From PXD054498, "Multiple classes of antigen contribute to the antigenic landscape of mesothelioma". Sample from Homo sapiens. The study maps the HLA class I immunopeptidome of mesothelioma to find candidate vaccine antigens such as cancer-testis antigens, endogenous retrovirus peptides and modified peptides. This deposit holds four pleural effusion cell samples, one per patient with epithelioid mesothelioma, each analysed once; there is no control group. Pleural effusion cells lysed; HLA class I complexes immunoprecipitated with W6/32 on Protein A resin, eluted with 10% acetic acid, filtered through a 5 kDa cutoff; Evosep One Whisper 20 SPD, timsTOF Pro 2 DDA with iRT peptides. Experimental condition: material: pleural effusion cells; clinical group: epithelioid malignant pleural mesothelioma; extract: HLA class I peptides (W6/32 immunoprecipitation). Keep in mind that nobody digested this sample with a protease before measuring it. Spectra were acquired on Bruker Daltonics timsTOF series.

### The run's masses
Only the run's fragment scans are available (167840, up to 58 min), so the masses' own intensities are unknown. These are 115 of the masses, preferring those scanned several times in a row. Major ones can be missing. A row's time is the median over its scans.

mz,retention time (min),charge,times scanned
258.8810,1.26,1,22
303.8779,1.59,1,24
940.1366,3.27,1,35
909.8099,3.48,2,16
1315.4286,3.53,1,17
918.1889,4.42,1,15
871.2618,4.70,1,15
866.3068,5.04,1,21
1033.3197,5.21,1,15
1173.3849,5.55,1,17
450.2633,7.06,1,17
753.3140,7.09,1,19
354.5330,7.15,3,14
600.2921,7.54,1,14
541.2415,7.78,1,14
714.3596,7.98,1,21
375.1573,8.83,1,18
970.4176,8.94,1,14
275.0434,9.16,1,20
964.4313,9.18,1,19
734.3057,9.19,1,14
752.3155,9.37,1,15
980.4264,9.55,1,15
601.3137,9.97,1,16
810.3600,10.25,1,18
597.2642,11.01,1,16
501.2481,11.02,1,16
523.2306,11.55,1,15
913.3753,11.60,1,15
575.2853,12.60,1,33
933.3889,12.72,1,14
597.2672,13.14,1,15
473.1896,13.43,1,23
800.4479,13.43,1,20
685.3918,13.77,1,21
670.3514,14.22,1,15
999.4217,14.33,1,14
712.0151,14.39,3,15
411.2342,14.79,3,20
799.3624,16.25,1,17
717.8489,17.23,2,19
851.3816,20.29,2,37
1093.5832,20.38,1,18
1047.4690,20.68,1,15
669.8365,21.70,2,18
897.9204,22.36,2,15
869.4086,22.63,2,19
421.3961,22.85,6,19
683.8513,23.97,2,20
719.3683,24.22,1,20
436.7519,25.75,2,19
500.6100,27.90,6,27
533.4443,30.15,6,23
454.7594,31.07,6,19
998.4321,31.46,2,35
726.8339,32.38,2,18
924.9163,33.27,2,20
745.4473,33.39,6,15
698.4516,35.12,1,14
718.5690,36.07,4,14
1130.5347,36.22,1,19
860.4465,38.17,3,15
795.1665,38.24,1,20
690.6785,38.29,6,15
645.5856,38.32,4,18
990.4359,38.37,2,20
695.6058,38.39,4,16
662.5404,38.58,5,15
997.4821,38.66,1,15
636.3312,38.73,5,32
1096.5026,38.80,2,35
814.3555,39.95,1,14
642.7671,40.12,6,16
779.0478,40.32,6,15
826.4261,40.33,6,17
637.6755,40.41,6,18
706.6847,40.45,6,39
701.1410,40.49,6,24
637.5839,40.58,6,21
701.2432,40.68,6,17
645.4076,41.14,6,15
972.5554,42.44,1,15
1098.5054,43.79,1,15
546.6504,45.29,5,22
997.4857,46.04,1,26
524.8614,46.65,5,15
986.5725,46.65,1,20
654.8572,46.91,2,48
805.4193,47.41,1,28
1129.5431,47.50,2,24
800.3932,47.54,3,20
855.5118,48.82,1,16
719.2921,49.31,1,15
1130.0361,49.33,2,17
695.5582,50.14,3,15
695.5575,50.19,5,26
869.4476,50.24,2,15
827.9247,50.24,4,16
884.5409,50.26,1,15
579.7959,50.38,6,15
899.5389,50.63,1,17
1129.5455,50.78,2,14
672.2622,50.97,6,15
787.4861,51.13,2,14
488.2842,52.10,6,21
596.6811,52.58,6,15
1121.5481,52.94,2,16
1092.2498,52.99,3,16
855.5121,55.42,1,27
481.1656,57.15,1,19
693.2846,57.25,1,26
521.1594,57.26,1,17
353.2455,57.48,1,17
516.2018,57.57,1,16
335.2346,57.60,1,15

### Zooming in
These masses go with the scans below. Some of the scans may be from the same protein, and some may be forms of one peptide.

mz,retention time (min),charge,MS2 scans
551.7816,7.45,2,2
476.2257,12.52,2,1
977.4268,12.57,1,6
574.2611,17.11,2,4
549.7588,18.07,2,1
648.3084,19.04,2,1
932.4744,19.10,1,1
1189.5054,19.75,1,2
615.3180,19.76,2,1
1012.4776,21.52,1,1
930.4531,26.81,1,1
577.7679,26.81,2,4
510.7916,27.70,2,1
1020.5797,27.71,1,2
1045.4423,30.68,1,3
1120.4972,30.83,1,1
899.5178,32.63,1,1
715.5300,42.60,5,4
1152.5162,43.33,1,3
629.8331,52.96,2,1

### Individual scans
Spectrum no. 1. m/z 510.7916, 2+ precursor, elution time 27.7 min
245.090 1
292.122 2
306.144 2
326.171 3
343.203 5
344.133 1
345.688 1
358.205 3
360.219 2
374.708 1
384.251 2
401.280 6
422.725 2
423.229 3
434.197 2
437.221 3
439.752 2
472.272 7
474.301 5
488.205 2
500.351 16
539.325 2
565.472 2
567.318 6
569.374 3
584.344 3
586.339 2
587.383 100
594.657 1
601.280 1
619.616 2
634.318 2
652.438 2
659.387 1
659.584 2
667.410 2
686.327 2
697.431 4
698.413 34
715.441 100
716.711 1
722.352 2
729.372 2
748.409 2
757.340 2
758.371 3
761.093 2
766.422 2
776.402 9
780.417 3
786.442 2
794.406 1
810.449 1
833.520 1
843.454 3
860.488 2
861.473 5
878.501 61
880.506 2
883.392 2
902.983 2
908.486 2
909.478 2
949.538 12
Shortlist:
1) AAYQSVRIL	99%
Peak assignments: 292.122 YQ internal; 306.144 b3; 343.203 SVR internal; 384.251 y3-NH3; 401.280 y3; 434.197 b4; 439.752 y7 2+; 500.351 y4; 569.374 y5-H2O; 587.383 y5; 697.431 y6-H2O; 698.413 y6-NH3; 715.441 y6; 748.409 a7; 758.371 b7-H2O; 776.402 b7; 860.488 y7-H2O; 861.473 y7-NH3; 878.501 y7; 949.538 y8

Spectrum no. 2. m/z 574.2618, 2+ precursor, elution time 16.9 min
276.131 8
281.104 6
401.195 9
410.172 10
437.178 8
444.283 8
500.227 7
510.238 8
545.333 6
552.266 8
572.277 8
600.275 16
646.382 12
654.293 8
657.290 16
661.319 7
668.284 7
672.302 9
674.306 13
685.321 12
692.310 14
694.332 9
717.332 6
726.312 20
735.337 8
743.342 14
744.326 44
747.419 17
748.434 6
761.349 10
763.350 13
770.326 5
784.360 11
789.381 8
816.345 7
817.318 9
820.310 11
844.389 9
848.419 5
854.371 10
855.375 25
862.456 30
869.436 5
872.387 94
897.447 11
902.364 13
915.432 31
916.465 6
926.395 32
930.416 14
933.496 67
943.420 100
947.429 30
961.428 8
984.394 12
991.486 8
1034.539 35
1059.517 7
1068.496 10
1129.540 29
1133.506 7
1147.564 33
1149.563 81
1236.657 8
Shortlist:
1) AEYVHGSQAW	99%
Peak assignments: 276.131 y2; 410.172 HGSQ internal; 572.277 a5; 600.275 b5; 657.290 b6; 668.284 y6-NH3; 726.312 b7-H2O; 744.326 b7; 784.360 y7; 844.389 a8; 854.371 b8-H2O; 855.375 b8-NH3; 872.387 b8; 915.432 a9; 926.395 b9-NH3; 930.416 y8-NH3; 943.420 b9; 947.429 y8

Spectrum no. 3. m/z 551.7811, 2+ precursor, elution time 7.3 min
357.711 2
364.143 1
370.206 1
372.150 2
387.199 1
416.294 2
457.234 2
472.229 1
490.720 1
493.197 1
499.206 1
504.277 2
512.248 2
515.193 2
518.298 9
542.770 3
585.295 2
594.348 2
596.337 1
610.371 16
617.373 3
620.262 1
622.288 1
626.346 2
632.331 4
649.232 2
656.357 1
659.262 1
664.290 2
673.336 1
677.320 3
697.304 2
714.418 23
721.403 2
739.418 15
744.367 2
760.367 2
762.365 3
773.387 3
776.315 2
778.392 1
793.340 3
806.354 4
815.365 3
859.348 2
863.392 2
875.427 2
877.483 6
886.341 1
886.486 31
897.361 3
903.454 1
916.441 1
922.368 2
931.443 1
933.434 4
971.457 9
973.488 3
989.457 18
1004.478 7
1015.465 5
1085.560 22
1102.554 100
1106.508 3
Shortlist:
1) SEFEGHKRI	99%
Peak assignments: 364.143 b3; 370.206 y6 2+; 416.294 y3; 493.197 b4; 542.770 precursor-H2O 2+; 610.371 y5; 721.403 y6-H2O; 739.418 y6; 815.365 b7; 886.486 y7; 971.457 b8; 1102.554 precursor

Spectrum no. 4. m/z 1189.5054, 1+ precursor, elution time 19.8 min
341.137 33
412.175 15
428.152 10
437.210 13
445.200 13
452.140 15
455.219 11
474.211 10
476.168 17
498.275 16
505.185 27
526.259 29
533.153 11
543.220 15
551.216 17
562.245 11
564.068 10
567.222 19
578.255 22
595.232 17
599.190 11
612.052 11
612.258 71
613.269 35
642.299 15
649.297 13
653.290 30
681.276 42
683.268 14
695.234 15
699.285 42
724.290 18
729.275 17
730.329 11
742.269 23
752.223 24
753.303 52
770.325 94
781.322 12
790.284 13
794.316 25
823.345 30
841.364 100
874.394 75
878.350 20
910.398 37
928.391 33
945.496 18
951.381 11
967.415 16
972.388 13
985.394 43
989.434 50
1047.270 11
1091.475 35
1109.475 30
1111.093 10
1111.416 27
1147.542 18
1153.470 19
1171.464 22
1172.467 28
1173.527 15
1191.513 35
Shortlist:
1) AEDPQASAASGW	99%
Peak assignments: 341.137 DPQ internal; 412.175 DPQA internal; 455.219 PQASA internal; 526.259 PQASAA internal; 578.255 y6; 595.232 b6-NH3; 612.258 b6; 613.269 b6 M+1; 649.297 y7; 681.276 b7-H2O; 699.285 b7; 753.303 b8-NH3; 770.325 b8; 823.345 b9-H2O; 841.364 b9; 874.394 y9; 910.398 b10-H2O; 928.391 b10; 967.415 b11-H2O; 972.388 y10-NH3; 985.394 b11; 989.434 y10; 1171.464 precursor-H2O; 1172.467 precursor-NH3

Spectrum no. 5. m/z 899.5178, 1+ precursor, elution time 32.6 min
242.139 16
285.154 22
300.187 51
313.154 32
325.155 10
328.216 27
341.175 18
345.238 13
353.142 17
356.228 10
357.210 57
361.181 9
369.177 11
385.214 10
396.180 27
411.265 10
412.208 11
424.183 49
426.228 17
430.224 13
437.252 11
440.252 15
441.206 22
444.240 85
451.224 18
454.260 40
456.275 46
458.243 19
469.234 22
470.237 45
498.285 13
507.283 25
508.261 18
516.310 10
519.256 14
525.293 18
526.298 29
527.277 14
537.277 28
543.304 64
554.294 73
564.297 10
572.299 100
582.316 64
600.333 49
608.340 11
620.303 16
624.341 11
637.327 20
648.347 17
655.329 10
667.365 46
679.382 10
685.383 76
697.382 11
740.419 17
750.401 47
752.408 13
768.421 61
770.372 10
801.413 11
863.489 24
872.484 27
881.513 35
Shortlist:
1) TLIQSGPAL	99%
Peak assignments: 300.187 y3; 328.216 b3; 357.210 y4; 426.228 y5-H2O; 444.240 y5; 456.275 b4; 525.293 b5-H2O; 543.304 b5; 554.294 y6-H2O; 572.299 y6; 582.316 b6-H2O; 600.333 b6; 667.365 y7-H2O; 679.382 b7-H2O; 685.383 y7; 697.382 b7; 740.419 a8; 750.401 b8-H2O; 768.421 b8; 881.513 precursor-H2O

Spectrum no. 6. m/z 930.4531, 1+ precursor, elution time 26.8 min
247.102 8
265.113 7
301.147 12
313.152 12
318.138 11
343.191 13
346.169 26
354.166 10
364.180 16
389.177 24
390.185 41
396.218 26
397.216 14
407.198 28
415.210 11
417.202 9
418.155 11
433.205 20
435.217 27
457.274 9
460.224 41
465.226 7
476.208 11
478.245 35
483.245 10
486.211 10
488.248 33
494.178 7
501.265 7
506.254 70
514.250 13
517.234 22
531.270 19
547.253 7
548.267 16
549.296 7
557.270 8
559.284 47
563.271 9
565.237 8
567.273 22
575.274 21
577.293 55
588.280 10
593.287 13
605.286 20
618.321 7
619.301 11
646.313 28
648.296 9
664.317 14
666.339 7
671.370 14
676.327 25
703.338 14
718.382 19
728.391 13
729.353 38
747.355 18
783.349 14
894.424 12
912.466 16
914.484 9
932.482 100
Shortlist:
1) YTVAAASTF	99%
Peak assignments: 265.113 b2; 301.147 AAAS internal; 343.191 TVAA internal; 354.166 y3; 364.180 b3; 407.198 y4-H2O; 417.202 b4-H2O; 435.217 b4; 488.248 b5-H2O; 506.254 b5; 549.296 a6; 559.284 b6-H2O; 567.273 y6; 577.293 b6; 646.313 b7-H2O; 664.317 b7; 666.339 y7; 747.355 b8-H2O

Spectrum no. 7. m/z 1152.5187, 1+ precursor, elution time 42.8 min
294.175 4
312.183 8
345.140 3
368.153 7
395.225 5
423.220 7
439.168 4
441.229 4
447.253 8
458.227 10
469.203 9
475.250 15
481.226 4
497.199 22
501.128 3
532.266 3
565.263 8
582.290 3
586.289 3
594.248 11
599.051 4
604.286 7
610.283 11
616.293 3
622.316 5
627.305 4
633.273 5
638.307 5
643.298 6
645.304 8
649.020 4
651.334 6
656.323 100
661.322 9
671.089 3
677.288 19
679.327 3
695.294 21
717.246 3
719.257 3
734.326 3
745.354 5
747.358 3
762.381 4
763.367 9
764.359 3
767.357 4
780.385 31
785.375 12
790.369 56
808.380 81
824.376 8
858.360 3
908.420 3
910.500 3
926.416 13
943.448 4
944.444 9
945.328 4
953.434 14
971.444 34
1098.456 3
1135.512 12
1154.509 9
Shortlist:
1) FGYEPTIYY	99%
Peak assignments: 345.140 y2; 368.153 b3; 441.229 EPTI internal; 458.227 y3; 469.203 a4; 475.250 PTIY internal; 497.199 b4; 594.248 b5; 638.307 y5-H2O; 656.323 y5; 677.288 b6-H2O; 695.294 b6; 767.357 y6-H2O; 780.385 a7; 785.375 y6; 790.369 b7-H2O; 808.380 b7; 943.448 a8; 953.434 b8-H2O; 971.444 b8; 1135.512 precursor-NH3

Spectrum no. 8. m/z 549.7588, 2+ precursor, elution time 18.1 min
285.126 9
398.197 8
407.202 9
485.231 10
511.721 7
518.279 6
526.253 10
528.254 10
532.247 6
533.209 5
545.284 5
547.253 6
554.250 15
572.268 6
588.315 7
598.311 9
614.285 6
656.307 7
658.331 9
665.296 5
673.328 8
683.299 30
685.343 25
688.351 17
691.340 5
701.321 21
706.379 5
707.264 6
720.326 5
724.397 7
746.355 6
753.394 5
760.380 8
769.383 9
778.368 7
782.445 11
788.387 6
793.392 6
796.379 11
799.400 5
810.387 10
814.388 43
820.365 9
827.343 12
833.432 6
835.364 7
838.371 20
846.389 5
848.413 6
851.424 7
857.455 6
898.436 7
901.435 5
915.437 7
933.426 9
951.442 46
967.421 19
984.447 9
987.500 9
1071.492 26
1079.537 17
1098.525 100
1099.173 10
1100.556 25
Shortlist:
1) FHESLSHEL	99%
Peak assignments: 285.126 b2; 398.197 y3; 485.231 y4; 598.311 y5; 614.285 b5; 673.328 a6; 683.299 b6-H2O; 685.343 y6; 701.321 b6; 796.379 y7-H2O; 810.387 a7; 814.388 y7; 820.365 b7-H2O; 838.371 b7; 933.426 y8-H2O; 951.442 y8; 967.421 b8

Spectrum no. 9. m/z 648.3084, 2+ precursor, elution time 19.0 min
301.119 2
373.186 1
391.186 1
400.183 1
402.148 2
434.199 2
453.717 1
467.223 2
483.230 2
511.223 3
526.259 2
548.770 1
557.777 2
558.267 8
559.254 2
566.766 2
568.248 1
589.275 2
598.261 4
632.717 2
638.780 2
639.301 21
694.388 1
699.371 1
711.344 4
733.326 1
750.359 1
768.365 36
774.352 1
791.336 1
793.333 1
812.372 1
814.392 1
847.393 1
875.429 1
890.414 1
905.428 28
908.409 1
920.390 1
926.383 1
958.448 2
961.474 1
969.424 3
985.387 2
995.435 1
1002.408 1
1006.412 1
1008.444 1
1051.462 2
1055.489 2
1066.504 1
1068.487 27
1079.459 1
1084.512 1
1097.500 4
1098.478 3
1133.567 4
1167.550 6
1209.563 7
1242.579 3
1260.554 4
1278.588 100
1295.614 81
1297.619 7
Shortlist:
1) QVYHGLMERY	99%
Peak assignments: 373.186 b3-H2O; 467.223 y3; 511.223 b4-NH3; 548.770 b9-H2O 2+; 557.777 b9 2+; 568.248 b5-NH3; 598.261 y4; 639.301 precursor-H2O 2+; 711.344 y5; 750.359 y6-H2O; 768.365 y6; 812.372 b7-NH3; 905.428 y7; 958.448 b8; 1051.462 y8-NH3; 1068.487 y8; 1097.500 b9-NH3; 1167.550 y9; 1295.614 precursor

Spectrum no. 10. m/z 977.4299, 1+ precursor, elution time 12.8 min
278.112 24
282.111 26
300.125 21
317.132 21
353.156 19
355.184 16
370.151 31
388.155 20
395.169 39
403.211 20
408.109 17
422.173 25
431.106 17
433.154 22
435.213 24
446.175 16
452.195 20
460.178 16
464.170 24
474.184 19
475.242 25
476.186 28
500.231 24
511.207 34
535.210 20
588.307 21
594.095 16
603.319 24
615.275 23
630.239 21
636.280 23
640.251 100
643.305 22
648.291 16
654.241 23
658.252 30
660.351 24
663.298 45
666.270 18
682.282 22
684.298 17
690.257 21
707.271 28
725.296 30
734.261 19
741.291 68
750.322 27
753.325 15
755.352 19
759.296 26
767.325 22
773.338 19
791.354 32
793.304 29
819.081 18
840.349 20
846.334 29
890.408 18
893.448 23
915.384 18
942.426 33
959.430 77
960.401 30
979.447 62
Shortlist:
1) SHQSSMTSL	99%
Peak assignments: 353.156 b3; 422.173 b4-H2O; 640.251 b6-H2O; 658.252 b6; 741.291 b7-H2O; 753.325 y7; 759.296 b7; 846.334 b8; 890.408 y8; 959.430 precursor-H2O; 960.401 precursor-NH3

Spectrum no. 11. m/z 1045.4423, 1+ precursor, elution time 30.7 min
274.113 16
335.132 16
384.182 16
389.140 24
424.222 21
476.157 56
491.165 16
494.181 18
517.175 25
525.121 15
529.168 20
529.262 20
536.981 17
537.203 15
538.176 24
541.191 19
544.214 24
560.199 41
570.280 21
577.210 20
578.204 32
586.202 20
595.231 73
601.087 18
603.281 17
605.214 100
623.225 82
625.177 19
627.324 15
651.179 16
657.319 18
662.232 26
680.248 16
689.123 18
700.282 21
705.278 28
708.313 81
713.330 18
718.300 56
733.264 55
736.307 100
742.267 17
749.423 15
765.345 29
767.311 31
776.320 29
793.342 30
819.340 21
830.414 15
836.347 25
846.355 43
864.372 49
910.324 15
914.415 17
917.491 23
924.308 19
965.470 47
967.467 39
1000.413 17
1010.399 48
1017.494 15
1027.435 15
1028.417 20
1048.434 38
Shortlist:
1) SEDGSFIGAY	99%
Peak assignments: 476.157 b5; 570.280 y5; 595.231 a6; 605.214 b6-H2O; 623.225 b6; 657.319 y6; 708.313 a7; 718.300 b7-H2O; 736.307 b7; 765.345 a8; 793.342 b8; 846.355 b9-H2O; 864.372 b9; 1027.435 precursor-H2O; 1028.417 precursor-NH3

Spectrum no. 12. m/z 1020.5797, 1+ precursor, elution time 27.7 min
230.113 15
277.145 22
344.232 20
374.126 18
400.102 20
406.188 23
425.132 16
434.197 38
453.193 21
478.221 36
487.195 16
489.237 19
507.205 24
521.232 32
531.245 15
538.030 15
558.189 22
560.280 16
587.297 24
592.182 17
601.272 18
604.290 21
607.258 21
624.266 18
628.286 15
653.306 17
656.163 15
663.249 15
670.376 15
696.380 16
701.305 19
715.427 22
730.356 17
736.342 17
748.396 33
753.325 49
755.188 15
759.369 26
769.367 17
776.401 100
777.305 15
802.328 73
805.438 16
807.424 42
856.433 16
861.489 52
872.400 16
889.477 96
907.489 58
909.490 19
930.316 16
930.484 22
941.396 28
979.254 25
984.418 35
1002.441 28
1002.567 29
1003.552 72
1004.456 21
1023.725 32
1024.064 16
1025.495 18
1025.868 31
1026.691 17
The same neutral mass as scan 1, at another charge and at about the same time. Shared peaks include scan 1's b4, b7 and y6.
Shortlist:
1) AAYQSVRIL	95%
Peak assignments: 434.197 b4; 478.221 YQSV internal; 521.232 b5; 715.427 y6; 748.396 a7; 759.369 b7-NH3; 776.401 b7; 861.489 y7-NH3; 889.477 b8; 1002.567 precursor-H2O; 1003.552 precursor-NH3

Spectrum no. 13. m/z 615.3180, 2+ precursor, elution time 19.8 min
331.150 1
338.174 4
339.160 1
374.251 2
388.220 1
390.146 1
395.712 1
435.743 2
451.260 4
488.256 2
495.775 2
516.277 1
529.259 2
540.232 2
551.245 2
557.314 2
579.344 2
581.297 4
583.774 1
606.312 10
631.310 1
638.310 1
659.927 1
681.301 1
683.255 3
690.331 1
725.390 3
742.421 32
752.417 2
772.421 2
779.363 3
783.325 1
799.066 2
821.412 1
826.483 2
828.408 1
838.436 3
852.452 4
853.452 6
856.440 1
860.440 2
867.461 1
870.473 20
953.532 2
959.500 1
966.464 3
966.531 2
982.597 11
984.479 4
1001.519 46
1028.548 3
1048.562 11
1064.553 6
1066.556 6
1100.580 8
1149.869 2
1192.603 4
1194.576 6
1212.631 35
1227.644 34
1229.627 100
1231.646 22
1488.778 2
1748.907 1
Shortlist:
1) EVMQKYIRY	99%
Peak assignments: 338.174 y2; 435.743 y6 2+; 451.260 y3; 516.277 b8-NH3 2+; 606.312 precursor-H2O 2+; 725.390 y5-NH3; 742.421 y5; 779.363 b6; 853.452 y6-NH3; 870.473 y6; 984.479 y7-NH3; 1001.519 y7; 1048.562 b8; 1100.580 y8; 1229.627 precursor

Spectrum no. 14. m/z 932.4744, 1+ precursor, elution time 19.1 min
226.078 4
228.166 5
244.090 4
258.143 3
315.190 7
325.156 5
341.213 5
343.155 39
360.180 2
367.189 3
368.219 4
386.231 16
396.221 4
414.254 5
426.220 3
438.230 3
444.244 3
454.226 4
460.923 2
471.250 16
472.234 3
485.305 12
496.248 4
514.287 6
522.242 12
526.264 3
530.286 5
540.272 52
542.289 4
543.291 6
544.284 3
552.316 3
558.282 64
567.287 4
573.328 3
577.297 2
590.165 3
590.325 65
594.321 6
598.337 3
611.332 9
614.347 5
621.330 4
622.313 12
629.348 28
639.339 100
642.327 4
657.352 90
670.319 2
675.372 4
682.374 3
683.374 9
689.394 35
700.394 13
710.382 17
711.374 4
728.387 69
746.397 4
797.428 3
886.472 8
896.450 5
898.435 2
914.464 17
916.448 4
Shortlist:
1) NEVKSVAW	99%
Peak assignments: 228.166 VK internal; 244.090 b2; 258.143 SVA internal; 343.155 b3; 386.231 KSVA internal; 444.244 EVKS internal; 454.226 b4-NH3; 471.250 b4; 530.286 a5; 540.272 b5-H2O; 558.282 b5; 590.325 y5; 629.348 a6; 639.339 b6-H2O; 657.352 b6; 689.394 y6; 700.394 a7; 710.382 b7-H2O; 711.374 b7-H2O M+1; 728.387 b7; 914.464 precursor-H2O

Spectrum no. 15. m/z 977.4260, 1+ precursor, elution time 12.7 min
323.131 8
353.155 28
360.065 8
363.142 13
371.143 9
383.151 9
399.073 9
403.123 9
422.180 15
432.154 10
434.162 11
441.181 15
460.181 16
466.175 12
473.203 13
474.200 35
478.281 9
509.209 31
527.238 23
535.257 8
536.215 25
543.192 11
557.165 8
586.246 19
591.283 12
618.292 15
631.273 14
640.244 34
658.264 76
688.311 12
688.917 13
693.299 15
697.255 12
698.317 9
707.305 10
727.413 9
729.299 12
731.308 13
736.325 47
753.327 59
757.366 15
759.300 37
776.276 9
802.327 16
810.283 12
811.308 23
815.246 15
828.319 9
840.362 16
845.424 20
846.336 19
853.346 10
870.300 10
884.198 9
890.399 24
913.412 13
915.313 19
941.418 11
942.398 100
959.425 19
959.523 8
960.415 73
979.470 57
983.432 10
The same precursor as scan 10 and at about the same time. Shared peaks include scan 10's b3, b6, b7, b8, y7 and y8.
Shortlist:
1) SHQSSMTSL	99%
Peak assignments: 353.155 b3; 422.180 b4-H2O; 434.162 QSSM internal; 509.209 b5-H2O; 527.238 b5; 640.244 b6-H2O; 658.264 b6; 731.308 a7; 736.325 y7-NH3; 753.327 y7; 759.300 b7; 828.319 b8-H2O; 846.336 b8; 890.399 y8; 959.425 precursor-H2O; 960.415 precursor-NH3

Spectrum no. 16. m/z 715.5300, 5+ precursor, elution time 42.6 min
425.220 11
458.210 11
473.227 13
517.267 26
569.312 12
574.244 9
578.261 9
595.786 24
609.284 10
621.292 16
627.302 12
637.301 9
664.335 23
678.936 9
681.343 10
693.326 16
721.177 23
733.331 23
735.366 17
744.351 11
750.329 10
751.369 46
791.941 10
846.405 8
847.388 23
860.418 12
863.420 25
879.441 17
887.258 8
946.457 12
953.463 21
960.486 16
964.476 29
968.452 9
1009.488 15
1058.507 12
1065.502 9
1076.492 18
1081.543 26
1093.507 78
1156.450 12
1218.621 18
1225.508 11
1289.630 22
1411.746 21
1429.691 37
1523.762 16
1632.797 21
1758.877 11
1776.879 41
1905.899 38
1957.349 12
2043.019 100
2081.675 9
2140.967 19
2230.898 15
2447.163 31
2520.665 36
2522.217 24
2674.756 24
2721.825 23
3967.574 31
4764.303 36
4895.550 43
Shortlist: unknown

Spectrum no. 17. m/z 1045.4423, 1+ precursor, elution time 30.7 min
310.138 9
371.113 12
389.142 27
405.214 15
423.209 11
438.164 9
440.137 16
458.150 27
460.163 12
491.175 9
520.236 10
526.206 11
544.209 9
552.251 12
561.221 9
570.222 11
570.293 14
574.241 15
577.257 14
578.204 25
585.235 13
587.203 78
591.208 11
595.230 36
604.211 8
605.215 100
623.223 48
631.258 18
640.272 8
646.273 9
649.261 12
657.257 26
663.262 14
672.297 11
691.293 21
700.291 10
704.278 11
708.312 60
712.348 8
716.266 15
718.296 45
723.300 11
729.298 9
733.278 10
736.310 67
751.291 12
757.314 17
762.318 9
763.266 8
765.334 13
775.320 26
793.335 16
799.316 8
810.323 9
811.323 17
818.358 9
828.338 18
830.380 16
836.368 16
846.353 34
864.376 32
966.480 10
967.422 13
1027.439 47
Same precursor as scan 11 and at about the same time. The peaks in common include scan 11's b6, b7, b8, b9 and y5.
Shortlist:
1) SEDGSFIGAY	99%
Peak assignments: 310.138 y3; 389.142 b4; 405.214 y4-H2O; 423.209 y4; 458.150 b5-H2O; 570.293 y5; 595.230 a6; 605.215 b6-H2O; 623.223 b6; 708.312 a7; 718.296 b7-H2O; 736.310 b7; 765.334 a8; 775.320 b8-H2O; 793.335 b8; 836.368 a9; 846.353 b9-H2O; 864.376 b9; 1027.439 precursor-H2O

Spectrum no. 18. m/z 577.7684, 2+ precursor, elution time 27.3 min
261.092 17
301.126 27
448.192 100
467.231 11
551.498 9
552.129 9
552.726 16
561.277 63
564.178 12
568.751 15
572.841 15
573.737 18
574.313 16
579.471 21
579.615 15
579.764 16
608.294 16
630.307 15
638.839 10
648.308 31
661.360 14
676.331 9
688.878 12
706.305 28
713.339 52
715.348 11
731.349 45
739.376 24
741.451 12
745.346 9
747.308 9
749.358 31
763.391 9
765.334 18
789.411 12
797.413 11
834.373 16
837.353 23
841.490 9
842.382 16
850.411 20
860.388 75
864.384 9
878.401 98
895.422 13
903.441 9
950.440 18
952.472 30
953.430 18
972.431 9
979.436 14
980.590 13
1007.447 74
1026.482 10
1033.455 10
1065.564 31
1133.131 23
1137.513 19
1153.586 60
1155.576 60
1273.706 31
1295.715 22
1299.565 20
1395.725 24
Shortlist: not identified

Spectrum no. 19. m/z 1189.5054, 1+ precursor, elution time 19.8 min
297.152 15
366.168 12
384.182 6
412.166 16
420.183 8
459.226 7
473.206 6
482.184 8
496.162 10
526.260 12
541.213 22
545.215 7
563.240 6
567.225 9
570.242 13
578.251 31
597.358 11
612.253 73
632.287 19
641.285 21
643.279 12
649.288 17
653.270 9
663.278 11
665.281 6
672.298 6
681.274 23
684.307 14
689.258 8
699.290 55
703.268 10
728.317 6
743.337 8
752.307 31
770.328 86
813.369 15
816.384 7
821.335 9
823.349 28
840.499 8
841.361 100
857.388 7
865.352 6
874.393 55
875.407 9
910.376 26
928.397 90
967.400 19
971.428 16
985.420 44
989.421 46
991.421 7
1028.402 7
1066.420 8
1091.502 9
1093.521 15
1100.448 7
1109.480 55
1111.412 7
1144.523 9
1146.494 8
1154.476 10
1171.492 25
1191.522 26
The same precursor as scan 4 and at about the same time. Recurring here: scan 4's b7, b8, b9, b10, y6, y7, y9 and y10.
Shortlist:
1) AEDPQASAASGW	99%
Peak assignments: 297.152 PQA internal; 384.182 PQAS internal; 420.183 y4; 526.260 PQASAA internal; 541.213 b5; 578.251 y6; 612.253 b6; 649.288 y7; 681.274 b7-H2O; 699.290 b7; 752.307 b8-H2O; 770.328 b8; 813.369 a9; 823.349 b9-H2O; 841.361 b9; 857.388 y9-NH3; 874.393 y9; 875.407 y9 M+1; 910.376 b10-H2O; 928.397 b10; 967.400 b11-H2O; 971.428 y10-H2O; 985.420 b11; 989.421 y10; 1100.448 y11-H2O; 1171.492 precursor-H2O

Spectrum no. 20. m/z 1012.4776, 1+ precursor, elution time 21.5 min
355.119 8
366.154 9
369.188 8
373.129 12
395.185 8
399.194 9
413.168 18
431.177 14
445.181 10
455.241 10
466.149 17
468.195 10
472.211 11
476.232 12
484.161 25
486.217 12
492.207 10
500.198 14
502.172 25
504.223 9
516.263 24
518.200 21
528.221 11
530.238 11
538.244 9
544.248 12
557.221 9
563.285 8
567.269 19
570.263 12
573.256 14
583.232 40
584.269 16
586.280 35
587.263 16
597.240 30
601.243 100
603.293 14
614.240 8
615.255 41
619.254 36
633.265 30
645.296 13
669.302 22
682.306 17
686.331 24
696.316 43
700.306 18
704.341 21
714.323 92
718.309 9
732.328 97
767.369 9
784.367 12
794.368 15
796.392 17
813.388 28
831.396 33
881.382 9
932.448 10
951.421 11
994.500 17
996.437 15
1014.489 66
Shortlist:
1) VESDSTIVY	99%
Peak assignments: 413.168 b4-H2O; 431.177 b4; 500.198 b5-H2O; 518.200 b5; 601.243 b6-H2O; 619.254 b6; 704.341 a7; 714.323 b7-H2O; 732.328 b7; 784.367 y7; 813.388 b8-H2O; 831.396 b8; 994.500 precursor-H2O

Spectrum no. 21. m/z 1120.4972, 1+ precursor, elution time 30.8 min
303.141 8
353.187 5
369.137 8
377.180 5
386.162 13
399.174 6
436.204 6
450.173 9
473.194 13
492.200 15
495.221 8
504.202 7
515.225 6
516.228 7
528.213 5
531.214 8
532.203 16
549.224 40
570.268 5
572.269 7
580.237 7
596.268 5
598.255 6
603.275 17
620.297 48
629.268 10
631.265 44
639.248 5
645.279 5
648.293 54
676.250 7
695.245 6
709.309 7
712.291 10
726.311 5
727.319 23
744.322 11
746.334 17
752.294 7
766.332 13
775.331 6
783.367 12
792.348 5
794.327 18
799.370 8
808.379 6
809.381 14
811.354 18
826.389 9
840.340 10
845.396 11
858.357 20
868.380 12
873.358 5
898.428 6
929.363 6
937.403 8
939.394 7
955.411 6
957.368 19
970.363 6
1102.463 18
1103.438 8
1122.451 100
Shortlist:
1) YVNDGVYGSF	99%
Peak assignments: 377.180 b3; 386.162 VNDG internal; 473.194 y4; 492.200 b4; 531.214 b5-H2O; 532.203 b5-NH3; 549.224 b5; 572.269 y5; 620.297 a6; 631.265 b6-NH3; 648.293 b6; 726.311 y7-H2O; 744.322 y7; 783.367 a7; 794.327 b7-NH3; 811.354 b7; 840.340 y8-H2O; 858.357 y8; 868.380 b8; 937.403 b9-H2O; 939.394 y9-H2O; 955.411 b9; 1102.463 precursor-H2O; 1103.438 precursor-NH3

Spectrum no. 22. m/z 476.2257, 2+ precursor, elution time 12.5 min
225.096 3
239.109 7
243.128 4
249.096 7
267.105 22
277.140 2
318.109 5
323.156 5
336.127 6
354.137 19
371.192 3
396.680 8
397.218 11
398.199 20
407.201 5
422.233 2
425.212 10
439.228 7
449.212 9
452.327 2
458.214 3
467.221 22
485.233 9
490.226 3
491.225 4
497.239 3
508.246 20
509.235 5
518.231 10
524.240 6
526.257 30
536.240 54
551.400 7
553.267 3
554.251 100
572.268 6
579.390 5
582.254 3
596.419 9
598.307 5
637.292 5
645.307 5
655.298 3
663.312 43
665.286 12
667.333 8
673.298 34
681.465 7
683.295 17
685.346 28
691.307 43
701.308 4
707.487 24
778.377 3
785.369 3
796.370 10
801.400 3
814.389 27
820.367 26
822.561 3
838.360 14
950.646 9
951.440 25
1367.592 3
Against scan 8, the neutral mass is about 147.07 Da lighter. The peaks in common include scan 8's y3, y4, y5, y6 and y7. Moved by the same mass: scan 8's b5 to 467.221 (b4 here), b6 to 554.251 (b5 here), b7 to 691.307 (b6 here), b8 to 820.367 (b7 here).
Shortlist:
1) HESLSHEL	99%
Peak assignments: 225.096 SH internal; 239.109 a2; 243.128 y2-H2O; 249.096 b2-H2O; 267.105 b2; 336.127 b3-H2O; 354.137 b3; 398.199 y3; 425.212 SLSH internal; 439.228 a4; 449.212 b4-H2O; 467.221 b4; 485.233 y4; 526.257 a5; 536.240 b5-H2O; 554.251 b5; 598.307 y5; 663.312 a6; 667.333 y6-H2O; 673.298 b6-H2O; 685.346 y6; 691.307 b6; 796.370 y7-H2O; 814.389 y7; 820.367 b7; 951.440 precursor

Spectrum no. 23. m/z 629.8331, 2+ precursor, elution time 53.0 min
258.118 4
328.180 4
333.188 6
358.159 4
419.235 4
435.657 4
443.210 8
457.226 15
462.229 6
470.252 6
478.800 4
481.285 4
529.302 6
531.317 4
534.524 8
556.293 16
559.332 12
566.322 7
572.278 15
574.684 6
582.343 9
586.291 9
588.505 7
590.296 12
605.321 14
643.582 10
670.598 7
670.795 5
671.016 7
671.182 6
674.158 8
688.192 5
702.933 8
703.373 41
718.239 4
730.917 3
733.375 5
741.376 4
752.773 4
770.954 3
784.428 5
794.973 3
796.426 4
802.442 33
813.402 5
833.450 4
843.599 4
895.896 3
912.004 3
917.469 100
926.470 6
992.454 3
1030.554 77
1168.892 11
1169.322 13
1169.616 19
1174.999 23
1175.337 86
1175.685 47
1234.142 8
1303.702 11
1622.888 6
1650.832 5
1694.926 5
Shortlist:
1) DIIDVIQEKW	99%
Peak assignments: 328.180 IDV internal; 333.188 y2; 457.226 b4; 462.229 y3; 470.252 VIQE internal; 556.293 b5; 572.278 y4-H2O; 590.296 y4; 703.373 y5; 784.428 y6-H2O; 802.442 y6; 917.469 y7; 926.470 b8; 1030.554 y8

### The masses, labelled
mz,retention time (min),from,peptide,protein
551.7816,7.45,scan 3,SEFEGHKRI,AKNA
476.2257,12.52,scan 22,HESLSHEL,RDH10
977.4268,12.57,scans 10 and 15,SHQSSMTSL,AKNA
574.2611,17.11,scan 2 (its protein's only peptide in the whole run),AEYVHGSQAW,TRIM44 (rests on one peptide)
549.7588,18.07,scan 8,FHESLSHEL,RDH10
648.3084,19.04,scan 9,QVYHGLMERY,AKNA
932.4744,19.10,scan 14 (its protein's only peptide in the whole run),NEVKSVAW,CIAO1 (rests on one peptide)
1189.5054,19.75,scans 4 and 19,AEDPQASAASGW,AKNA
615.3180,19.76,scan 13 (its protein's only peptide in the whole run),EVMQKYIRY,DUS2 (rests on one peptide)
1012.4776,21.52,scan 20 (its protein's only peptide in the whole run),VESDSTIVY,TSEN15 (rests on one peptide)
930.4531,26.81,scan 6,YTVAAASTF,ODC1
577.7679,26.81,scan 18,no label,-
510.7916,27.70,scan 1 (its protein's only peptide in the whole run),AAYQSVRIL,SIAE (rests on one peptide)
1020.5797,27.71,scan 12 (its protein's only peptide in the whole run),AAYQSVRIL,SIAE (rests on one peptide)
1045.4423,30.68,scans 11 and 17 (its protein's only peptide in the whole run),SEDGSFIGAY,CHL1 (rests on one peptide)
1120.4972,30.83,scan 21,YVNDGVYGSF,ODC1
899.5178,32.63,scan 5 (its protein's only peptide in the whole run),TLIQSGPAL,NCOA5 (rests on one peptide)
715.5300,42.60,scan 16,no label,-
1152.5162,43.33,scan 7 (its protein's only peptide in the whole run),FGYEPTIYY,NAXE (rests on one peptide)
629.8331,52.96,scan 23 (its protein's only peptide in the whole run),DIIDVIQEKW,DENR (rests on one peptide)

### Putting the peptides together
- Scans 3, 4, 9, 10, 15 and 19: 4 peptides of Microtubule organization protein AKNA (AKNA, Q7Z591). These scans cover residues 515-526, 756-765, 882-890 and 1024-1032 of its 1439 residues.
- Scans 6 and 21: 2 peptides of Ornithine decarboxylase (ODC1, P11926). These scans cover residues 317-326 and 389-397 of its 461 residues.
- Scans 8 and 22: 2 peptides of Retinol dehydrogenase 10 (RDH10, Q8IZV5). These scans cover residues 220-228 of its 341 residues.